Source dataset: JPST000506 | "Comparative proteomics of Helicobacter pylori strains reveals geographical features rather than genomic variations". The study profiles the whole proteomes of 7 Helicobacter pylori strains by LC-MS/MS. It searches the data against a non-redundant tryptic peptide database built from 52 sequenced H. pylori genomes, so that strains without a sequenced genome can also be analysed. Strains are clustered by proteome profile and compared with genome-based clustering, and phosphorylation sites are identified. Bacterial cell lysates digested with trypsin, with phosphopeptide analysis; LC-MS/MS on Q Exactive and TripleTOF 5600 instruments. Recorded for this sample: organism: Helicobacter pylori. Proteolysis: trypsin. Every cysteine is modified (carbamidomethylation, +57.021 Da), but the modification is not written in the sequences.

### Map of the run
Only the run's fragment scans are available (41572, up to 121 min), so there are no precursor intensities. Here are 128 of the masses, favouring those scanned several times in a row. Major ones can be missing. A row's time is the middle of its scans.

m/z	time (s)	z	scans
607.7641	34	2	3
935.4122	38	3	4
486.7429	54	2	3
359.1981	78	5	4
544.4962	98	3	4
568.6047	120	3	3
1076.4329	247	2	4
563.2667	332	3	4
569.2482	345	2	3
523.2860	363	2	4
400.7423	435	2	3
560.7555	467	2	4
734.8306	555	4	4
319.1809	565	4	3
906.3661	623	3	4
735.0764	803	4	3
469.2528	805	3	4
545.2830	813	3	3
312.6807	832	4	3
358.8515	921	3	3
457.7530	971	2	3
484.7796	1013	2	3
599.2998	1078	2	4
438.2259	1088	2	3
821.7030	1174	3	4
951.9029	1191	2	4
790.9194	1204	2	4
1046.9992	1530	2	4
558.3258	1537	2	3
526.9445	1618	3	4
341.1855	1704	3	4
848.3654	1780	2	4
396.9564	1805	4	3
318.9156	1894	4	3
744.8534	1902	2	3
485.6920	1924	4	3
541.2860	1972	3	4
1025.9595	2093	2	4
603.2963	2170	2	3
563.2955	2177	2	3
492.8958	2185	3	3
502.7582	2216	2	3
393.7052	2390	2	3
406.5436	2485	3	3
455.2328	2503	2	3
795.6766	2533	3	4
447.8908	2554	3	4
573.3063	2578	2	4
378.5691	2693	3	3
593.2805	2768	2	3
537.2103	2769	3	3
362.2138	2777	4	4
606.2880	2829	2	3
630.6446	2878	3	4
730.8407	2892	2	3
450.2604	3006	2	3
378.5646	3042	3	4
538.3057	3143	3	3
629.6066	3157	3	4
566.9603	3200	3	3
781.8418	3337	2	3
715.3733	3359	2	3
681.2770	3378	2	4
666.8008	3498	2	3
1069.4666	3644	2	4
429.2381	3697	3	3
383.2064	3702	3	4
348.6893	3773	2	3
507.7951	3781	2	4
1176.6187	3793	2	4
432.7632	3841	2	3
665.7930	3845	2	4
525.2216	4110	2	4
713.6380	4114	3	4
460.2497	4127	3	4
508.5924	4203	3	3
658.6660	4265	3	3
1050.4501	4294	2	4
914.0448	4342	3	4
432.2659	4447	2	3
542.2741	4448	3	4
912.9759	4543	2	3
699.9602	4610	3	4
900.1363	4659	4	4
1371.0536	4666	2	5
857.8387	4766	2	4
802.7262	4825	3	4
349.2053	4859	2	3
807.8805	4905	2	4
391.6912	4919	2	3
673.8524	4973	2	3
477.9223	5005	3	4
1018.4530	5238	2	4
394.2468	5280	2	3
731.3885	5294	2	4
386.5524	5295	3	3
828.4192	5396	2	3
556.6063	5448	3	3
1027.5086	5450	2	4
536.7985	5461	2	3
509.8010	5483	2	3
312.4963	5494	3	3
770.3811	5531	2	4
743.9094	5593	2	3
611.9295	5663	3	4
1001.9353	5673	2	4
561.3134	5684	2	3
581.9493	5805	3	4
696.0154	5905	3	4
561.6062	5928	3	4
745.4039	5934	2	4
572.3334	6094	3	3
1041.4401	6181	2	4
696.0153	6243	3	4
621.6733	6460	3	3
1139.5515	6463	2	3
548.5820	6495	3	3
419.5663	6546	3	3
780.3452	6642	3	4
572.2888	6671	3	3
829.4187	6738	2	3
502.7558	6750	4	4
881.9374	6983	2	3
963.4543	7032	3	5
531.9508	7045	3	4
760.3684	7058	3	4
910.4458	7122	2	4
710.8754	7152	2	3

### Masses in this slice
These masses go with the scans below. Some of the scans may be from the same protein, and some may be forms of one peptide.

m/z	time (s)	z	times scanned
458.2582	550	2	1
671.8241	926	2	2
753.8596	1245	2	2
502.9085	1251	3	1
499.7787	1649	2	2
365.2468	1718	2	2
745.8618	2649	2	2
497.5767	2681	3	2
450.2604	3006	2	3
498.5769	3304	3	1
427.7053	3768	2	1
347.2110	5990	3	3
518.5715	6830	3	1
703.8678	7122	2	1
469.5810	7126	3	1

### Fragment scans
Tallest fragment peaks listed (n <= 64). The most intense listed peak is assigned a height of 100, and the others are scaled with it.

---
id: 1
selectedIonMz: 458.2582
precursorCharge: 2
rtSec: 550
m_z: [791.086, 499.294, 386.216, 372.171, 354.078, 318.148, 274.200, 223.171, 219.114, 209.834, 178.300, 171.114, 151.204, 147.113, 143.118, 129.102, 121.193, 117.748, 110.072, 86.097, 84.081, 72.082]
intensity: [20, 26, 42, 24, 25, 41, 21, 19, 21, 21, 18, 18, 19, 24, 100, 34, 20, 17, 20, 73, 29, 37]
Rank 1: AVM[Oxidation]VIPNR - 0.95
Marked peaks: 386.216 y3 | 499.294 y4 | 171.114 b2 | 318.148 b3 | 143.118 a2 | 72.082 imm V | 86.097 imm L/I

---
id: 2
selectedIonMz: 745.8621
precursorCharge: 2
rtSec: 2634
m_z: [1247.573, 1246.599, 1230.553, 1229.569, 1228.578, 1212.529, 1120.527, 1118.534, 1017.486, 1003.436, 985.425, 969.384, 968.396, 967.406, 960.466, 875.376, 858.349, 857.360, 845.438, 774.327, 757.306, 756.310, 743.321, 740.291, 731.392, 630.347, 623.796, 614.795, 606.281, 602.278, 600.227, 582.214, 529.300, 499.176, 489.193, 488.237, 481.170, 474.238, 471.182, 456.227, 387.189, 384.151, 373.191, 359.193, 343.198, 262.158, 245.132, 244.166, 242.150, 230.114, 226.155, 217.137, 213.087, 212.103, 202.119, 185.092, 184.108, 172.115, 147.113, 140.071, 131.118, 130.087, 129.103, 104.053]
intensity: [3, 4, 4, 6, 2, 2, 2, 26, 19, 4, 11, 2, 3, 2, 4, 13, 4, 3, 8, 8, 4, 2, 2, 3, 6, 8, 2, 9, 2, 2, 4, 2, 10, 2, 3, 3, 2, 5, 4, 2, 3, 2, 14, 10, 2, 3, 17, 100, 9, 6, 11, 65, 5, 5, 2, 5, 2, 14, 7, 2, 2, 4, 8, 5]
Rank 1: MLQTGDNTTGLDPK - 0.99
Marked peaks: 147.113 y1 | 244.166 y2 | 359.193 y3 | 529.300 y5 | 630.347 y6 | 731.392 y7 | 845.438 y8 | 960.466 y9 | 1017.486 y10 | 1118.534 y11 | 1246.599 y12 | 623.796 y12++ | 245.132 b2 | 373.191 b3 | 474.238 b4 | 129.103 y1-H2O | 130.087 y1-NH3 | 226.155 y2-H2O | 1228.578 y12-H2O | 614.795 y12-H2O++ | 456.227 b4-H2O | 217.137 a2 | 185.092 int. DP-CO | 202.119 int. QT-CO | 212.103 int. QT-H2O | 213.087 int. DP | 230.114 int. QT | 242.150 int. LQ | 343.198 int. LQT | 387.189 int. TGLD | 104.053 imm M

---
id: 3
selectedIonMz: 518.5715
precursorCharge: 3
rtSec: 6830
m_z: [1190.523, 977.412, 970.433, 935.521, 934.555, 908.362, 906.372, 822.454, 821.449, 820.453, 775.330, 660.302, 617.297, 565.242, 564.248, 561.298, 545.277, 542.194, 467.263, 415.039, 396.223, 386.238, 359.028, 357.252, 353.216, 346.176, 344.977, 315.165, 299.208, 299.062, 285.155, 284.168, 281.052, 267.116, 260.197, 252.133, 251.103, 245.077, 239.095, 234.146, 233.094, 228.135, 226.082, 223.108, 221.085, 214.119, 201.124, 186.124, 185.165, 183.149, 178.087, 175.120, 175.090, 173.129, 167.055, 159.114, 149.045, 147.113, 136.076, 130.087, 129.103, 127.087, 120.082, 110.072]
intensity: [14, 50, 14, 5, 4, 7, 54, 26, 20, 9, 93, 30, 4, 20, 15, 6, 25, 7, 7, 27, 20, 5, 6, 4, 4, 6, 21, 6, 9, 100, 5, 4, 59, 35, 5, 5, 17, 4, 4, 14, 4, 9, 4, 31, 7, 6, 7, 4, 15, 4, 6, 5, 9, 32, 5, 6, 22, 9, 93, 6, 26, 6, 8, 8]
Rank 1: not identified

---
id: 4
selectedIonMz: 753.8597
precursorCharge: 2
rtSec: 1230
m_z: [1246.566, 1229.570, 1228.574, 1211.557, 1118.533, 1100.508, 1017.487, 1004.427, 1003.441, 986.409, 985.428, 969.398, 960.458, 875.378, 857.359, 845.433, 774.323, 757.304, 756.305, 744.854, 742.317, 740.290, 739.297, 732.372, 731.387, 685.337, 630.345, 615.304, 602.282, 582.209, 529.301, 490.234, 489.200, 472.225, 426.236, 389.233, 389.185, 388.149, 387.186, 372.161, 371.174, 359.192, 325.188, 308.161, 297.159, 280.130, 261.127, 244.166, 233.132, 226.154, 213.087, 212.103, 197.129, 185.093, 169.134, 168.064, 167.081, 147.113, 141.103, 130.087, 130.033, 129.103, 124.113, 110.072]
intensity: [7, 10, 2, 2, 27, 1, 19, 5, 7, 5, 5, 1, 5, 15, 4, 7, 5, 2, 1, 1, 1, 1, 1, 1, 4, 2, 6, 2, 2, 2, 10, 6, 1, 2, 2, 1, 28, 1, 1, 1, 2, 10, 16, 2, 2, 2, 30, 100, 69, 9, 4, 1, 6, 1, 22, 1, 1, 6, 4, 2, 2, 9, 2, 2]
Compared with scan 2, the neutral mass is about 16.00 Da heavier. The peaks in common include scan 2's y3, y5, y6, y7, y8, y9, y10 and y11. Moved by the same mass: scan 2's b2 to 261.127, b3 to 389.185, b4 to 490.234.
Rank 1: M[Oxidation]LQTGDNTTGLDPK - 0.99
Marked peaks: 147.113 y1 | 244.166 y2 | 359.192 y3 | 529.301 y5 | 630.345 y6 | 731.387 y7 | 845.433 y8 | 960.458 y9 | 1017.487 y10 | 1118.533 y11 | 261.127 b2 | 389.185 b3 | 490.234 b4 | 129.103 y1-H2O | 130.087 y1-NH3 | 226.154 y2-H2O | 1228.574 y12-H2O | 1229.570 y12-NH3 | 197.129 b2-CH4SO | 325.188 b3-CH4SO | 371.174 b3-H2O | 372.161 b3-NH3 | 426.236 b4-CH4SO | 472.225 b4-H2O | 233.132 a2 | 744.854 prec-H2O++ | 185.093 int. DP-CO | 213.087 int. DP | 387.186 int. TGLD | 388.149 int. TGDN

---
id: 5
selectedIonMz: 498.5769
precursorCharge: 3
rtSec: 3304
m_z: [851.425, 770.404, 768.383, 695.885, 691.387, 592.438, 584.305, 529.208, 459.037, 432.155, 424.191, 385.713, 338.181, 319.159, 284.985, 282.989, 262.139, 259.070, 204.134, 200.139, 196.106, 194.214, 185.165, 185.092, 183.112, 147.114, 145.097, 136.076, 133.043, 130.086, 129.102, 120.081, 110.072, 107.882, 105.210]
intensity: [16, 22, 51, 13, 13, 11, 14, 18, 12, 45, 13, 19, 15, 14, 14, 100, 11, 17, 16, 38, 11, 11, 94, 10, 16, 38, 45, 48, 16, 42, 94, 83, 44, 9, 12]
Rank 1: unidentified

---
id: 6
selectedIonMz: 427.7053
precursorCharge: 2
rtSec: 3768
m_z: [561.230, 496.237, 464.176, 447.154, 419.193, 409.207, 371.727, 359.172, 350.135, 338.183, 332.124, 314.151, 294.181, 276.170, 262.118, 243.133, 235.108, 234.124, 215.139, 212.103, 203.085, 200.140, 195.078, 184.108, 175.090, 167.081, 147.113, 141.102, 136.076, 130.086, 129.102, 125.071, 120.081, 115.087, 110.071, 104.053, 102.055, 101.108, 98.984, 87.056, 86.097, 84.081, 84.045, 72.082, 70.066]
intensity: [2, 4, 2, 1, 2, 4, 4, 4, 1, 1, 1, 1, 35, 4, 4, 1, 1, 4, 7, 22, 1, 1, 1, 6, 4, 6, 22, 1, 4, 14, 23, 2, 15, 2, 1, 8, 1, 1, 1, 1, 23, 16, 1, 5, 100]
Rank 1: PNFSDFK - 0.80
Marked peaks: 147.113 y1 | 294.181 y2 | 409.207 y3 | 496.237 y4 | 212.103 b2 | 359.172 b3 | 561.230 b5 | 129.102 y1-H2O | 130.086 y1-NH3 | 276.170 y2-H2O | 195.078 b2-NH3 | 184.108 a2 | 419.193 prec-NH3++ | 234.124 int. NF-CO | 235.108 int. FS | 262.118 int. NF | 332.124 int. FSD-H2O | 350.135 int. FSD | 464.176 int. NFSD | 70.066 imm P | 84.081 imm K-NH3 | 87.056 imm N | 101.108 imm K | 120.081 imm F

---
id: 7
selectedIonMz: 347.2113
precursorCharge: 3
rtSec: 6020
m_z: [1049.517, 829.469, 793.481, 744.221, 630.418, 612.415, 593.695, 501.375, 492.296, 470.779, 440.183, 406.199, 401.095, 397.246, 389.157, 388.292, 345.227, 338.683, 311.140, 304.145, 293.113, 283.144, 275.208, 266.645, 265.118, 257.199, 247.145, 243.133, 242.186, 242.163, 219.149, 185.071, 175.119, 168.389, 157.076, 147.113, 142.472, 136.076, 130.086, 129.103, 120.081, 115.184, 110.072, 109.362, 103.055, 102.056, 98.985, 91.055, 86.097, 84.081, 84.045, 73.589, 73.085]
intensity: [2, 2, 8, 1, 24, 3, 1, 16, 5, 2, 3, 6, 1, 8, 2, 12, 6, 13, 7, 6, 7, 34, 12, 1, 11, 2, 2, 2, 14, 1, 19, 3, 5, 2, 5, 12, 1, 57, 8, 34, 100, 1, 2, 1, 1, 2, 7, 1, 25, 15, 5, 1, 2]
Rank 1: VFYEILKK - 0.99
Marked peaks: 147.113 y1 | 275.208 y2 | 388.292 y3 | 501.375 y4 | 630.418 y5 | 793.481 y6 | 397.246 y6++ | 470.779 y7++ | 247.145 b2 | 129.103 y1-H2O | 130.086 y1-NH3 | 257.199 y2-H2O | 219.149 a2 | 242.186 int. LK | 243.133 int. EI | 265.118 int. YE-CO | 283.144 int. FY-CO | 293.113 int. YE | 311.140 int. FY | 406.199 int. YEI | 440.183 int. FYE | 84.045 imm E-H2O | 84.081 imm K-NH3 | 86.097 imm L/I | 102.056 imm E | 120.081 imm F | 136.076 imm Y

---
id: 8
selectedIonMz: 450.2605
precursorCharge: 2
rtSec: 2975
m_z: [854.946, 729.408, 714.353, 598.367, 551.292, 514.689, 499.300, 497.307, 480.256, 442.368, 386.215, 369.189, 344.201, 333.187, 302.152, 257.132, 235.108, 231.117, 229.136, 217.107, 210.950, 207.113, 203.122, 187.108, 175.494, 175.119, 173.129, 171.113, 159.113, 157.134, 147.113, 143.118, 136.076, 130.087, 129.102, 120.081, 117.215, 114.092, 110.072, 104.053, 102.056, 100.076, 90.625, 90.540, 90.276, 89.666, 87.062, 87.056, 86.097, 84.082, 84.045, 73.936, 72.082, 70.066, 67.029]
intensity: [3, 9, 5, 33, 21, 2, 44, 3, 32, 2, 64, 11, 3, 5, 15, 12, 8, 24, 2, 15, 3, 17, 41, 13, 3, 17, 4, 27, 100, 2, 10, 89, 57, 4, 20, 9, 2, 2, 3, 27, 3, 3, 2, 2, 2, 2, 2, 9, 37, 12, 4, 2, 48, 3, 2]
Compared with scan 1, this peptide measures about 16.00 Da lighter. Recurring here: scan 1's b2, y3 and y4. Moved by the same mass: scan 1's b3 to 302.152.
Rank 1: AVMVIPNR - 0.99
Marked peaks: 175.119 y1 | 386.215 y3 | 499.300 y4 | 598.367 y5 | 729.408 y6 | 171.113 b2 | 302.152 b3 | 369.189 y3-NH3 | 143.118 a2 | 203.122 int. VM-CO | 231.117 int. VM | 344.201 int. MVI | 70.066 imm P | 72.082 imm V | 86.097 imm L/I | 87.056 imm N | 104.053 imm M

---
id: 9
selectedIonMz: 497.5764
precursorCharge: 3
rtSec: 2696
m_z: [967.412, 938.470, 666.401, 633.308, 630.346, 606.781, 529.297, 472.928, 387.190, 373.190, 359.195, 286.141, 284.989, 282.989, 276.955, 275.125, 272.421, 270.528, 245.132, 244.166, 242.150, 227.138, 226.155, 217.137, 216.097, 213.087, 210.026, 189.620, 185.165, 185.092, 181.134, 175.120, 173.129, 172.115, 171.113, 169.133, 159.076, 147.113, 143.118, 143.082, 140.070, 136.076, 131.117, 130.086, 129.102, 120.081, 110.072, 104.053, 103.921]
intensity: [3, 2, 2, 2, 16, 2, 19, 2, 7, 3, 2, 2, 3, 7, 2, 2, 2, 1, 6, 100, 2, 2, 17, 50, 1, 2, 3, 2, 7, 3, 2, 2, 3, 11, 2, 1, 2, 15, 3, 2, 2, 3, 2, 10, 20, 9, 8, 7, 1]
Same neutral mass as scan 2, at another charge. The peaks in common include that scan's b2, b3, y1, y2, y3, y5 and y6.
Rank 1: MLQTGDNTTGLDPK - 0.99
Marked peaks: 147.113 y1 | 244.166 y2 | 359.195 y3 | 529.297 y5 | 630.346 y6 | 245.132 b2 | 373.190 b3 | 129.102 y1-H2O | 130.086 y1-NH3 | 226.155 y2-H2O | 227.138 y2-NH3 | 217.137 a2 | 143.118 int. GL-CO | 159.076 int. TG | 171.113 int. GL | 185.092 int. DP-CO | 213.087 int. DP | 216.097 int. NT | 242.150 int. LQ | 286.141 int. GLD | 387.190 int. TGLD | 104.053 imm M

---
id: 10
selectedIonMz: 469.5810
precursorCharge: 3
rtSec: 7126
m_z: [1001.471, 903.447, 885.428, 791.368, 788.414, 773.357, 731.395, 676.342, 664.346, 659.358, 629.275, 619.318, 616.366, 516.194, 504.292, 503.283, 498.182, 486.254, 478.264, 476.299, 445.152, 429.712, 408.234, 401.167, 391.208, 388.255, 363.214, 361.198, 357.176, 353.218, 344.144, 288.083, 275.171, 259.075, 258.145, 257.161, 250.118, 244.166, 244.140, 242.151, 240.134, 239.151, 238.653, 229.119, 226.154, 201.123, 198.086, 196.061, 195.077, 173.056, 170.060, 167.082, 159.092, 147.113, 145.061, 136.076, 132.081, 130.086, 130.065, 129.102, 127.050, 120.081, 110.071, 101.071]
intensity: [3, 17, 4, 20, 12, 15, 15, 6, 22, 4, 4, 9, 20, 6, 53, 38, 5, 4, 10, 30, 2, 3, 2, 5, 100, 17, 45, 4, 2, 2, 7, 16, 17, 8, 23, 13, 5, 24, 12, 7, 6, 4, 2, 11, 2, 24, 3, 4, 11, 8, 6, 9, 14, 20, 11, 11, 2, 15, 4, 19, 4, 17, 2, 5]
Rank 1: RSFIDGDLDIQK - 0.99
Marked peaks: 147.113 y1 | 275.171 y2 | 388.255 y3 | 503.283 y4 | 616.366 y5 | 731.395 y6 | 788.414 y7 | 903.447 y8 | 244.140 b2 | 391.208 b3 | 504.292 b4 | 619.318 b5 | 676.342 b6 | 791.368 b7 | 129.102 y1-H2O | 130.086 y1-NH3 | 257.161 y2-H2O | 258.145 y2-NH3 | 486.254 y4-NH3 | 885.428 y8-H2O | 773.357 b7-H2O | 1001.471 b9-H2O | 363.214 a3 | 476.299 a4 | 145.061 int. DG-CO | 173.056 int. DG | 201.123 int. ID-CO | 229.119 int. ID | 242.151 int. IQ | 288.083 int. DGD | 344.144 int. DLD | 357.176 int. DIQ | 401.167 int. IDGD | 101.071 imm Q | 120.081 imm F

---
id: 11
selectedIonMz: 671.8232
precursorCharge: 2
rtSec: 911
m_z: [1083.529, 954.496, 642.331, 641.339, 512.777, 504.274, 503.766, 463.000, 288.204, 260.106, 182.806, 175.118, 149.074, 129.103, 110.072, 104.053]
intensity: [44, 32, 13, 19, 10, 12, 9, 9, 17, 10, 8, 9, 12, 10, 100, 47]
Rank 1: MQEAEIHSEIR - 0.99
Marked peaks: 175.118 y1 | 288.204 y2 | 504.274 y4 | 641.339 y5 | 954.496 y8 | 1083.529 y9 | 260.106 b2 | 104.053 imm M | 110.072 imm H

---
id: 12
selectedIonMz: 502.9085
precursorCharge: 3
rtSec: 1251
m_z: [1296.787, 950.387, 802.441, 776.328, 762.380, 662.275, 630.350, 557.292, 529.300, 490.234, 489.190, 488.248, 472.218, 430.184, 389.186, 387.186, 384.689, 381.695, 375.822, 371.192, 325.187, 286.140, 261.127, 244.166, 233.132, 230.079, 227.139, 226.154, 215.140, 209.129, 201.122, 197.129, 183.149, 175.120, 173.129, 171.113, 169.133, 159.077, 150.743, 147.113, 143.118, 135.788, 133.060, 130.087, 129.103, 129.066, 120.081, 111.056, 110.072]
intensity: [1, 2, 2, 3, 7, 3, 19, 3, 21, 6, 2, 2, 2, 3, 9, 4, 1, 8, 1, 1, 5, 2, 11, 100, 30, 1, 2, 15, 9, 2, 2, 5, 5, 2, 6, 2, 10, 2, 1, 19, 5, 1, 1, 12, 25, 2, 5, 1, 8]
The same neutral mass as scan 4, in a different charge state and at about the same time. The peaks in common include that scan's b2, b3, b4, y1, y2, y5 and y6.
Rank 1: M[Oxidation]LQTGDNTTGLDPK - 0.99
Marked peaks: 147.113 y1 | 244.166 y2 | 529.300 y5 | 630.350 y6 | 261.127 b2 | 389.186 b3 | 490.234 b4 | 662.275 b6 | 776.328 b7 | 129.103 y1-H2O | 130.087 y1-NH3 | 226.154 y2-H2O | 227.139 y2-NH3 | 197.129 b2-CH4SO | 325.187 b3-CH4SO | 472.218 b4-H2O | 233.132 a2 | 143.118 int. GL-CO | 159.077 int. TG | 171.113 int. GL | 230.079 int. DN | 286.140 int. GLD | 387.186 int. TGLD

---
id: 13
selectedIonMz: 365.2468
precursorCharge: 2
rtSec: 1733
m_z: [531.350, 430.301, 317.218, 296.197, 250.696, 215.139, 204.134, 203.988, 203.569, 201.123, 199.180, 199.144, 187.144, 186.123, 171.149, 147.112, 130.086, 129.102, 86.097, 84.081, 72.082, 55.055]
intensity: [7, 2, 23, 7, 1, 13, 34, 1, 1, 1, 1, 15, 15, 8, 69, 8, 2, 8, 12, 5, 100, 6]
Rank 1: VVTLIGK - 0.99
Marked peaks: 147.112 y1 | 204.134 y2 | 317.218 y3 | 430.301 y4 | 531.350 y5 | 199.144 b2 | 129.102 y1-H2O | 130.086 y1-NH3 | 186.123 y2-H2O | 171.149 a2 | 187.144 int. TL-CO | 201.123 int. VT | 215.139 int. TL | 72.082 imm V | 84.081 imm K-NH3 | 86.097 imm L/I

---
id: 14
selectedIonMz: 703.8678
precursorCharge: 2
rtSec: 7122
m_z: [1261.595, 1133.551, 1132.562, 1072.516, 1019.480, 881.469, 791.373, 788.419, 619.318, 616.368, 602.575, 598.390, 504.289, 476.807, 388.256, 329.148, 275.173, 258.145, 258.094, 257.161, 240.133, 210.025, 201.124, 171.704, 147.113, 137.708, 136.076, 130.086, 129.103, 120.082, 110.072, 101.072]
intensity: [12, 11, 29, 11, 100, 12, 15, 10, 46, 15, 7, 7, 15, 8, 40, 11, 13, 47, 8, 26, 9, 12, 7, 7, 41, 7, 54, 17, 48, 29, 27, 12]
The same neutral mass as scan 10, in a different charge state and at about the same time. Recurring here: scan 10's b4, b5, b7, y1, y2, y3, y5 and y7.
Rank 1: RSFIDGDLDIQK - 0.99
Marked peaks: 147.113 y1 | 275.173 y2 | 388.256 y3 | 616.368 y5 | 788.419 y7 | 504.289 b4 | 619.318 b5 | 791.373 b7 | 1019.480 b9 | 1132.562 b10 | 129.103 y1-H2O | 130.086 y1-NH3 | 257.161 y2-H2O | 258.145 y2-NH3 | 101.072 imm Q | 120.082 imm F

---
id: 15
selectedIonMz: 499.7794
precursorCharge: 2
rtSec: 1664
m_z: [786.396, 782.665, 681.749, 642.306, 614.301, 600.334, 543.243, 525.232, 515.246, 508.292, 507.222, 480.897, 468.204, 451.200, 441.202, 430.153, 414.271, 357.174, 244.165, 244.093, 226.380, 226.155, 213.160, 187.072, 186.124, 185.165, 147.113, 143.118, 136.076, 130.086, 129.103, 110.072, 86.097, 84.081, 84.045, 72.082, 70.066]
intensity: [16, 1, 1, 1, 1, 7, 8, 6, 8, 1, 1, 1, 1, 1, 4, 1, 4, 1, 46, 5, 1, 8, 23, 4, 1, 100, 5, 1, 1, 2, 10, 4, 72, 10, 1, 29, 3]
Rank 1: LVGEGEGIPK - 0.99
Marked peaks: 147.113 y1 | 244.165 y2 | 414.271 y4 | 600.334 y6 | 786.396 y8 | 213.160 b2 | 642.306 b7 | 129.103 y1-H2O | 130.086 y1-NH3 | 226.155 y2-H2O | 185.165 a2 | 187.072 int. GE | 244.093 int. GEG | 357.174 int. GEGI | 70.066 imm P | 72.082 imm V | 84.045 imm E-H2O | 84.081 imm K-NH3 | 86.097 imm L/I

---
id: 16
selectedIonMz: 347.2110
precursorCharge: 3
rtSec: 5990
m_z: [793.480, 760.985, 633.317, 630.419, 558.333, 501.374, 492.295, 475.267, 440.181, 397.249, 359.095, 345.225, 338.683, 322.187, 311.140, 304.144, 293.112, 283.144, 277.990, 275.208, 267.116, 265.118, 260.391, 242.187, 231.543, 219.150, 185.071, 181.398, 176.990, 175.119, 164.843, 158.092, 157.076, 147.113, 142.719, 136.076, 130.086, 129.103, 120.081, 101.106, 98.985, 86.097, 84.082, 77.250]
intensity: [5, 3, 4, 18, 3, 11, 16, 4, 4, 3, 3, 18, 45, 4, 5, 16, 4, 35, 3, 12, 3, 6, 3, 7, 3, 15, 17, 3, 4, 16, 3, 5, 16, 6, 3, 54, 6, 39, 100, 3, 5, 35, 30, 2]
Same precursor as scan 7. The peaks in common include that scan's y1, y2, y4, y5, y6 and y6++.
Rank 1: VFYEILKK - 0.98
Marked peaks: 147.113 y1 | 275.208 y2 | 501.374 y4 | 630.419 y5 | 793.480 y6 | 397.249 y6++ | 129.103 y1-H2O | 130.086 y1-NH3 | 219.150 a2 | 242.187 int. LK | 265.118 int. YE-CO | 283.144 int. FY-CO | 293.112 int. YE | 311.140 int. FY | 440.181 int. FYE | 84.082 imm K-NH3 | 86.097 imm L/I | 101.106 imm K | 120.081 imm F | 136.076 imm Y

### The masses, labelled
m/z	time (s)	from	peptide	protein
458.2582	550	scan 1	AVM[Oxidation]VIPNR	thrB
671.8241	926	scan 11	MQEAEIHSEIR	a variant or close relative of Uncharacterized protein (A0AAE7TRD6)
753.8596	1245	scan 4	M[Oxidation]LQTGDNTTGLDPK	Uncharacterized protein (A0AAE7TRD6)
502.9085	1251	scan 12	M[Oxidation]LQTGDNTTGLDPK	Uncharacterized protein (A0AAE7TRD6)
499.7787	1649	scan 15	LVGEGEGIPK	thrB
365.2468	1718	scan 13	VVTLIGK	Uncharacterized protein (A0AAE7TRD6)
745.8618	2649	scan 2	MLQTGDNTTGLDPK	Uncharacterized protein (A0AAE7TRD6)
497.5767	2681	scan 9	MLQTGDNTTGLDPK	Uncharacterized protein (A0AAE7TRD6)
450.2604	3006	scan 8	AVMVIPNR	thrB
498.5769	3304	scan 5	not assigned	-
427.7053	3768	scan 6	PNFSDFK (uncertain)	-
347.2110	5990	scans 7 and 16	VFYEILKK	thrB
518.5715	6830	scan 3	not assigned	-
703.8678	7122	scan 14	RSFIDGDLDIQK	Uncharacterized protein (A0AAE7TRD6)
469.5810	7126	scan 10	RSFIDGDLDIQK	Uncharacterized protein (A0AAE7TRD6)

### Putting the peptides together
- Scans 1, 7, 8, 15 and 16: 3 peptides of Homoserine kinase (thrB, O25690). These scans cover residues 41-50, 60-67 and 160-167 of its 293 residues.
- Scans 2, 4, 9, 10, 11, 12, 13 and 14: 4 peptides of Uncharacterized protein (HG562_05715, A0AAE7TRD6) or of its close relatives.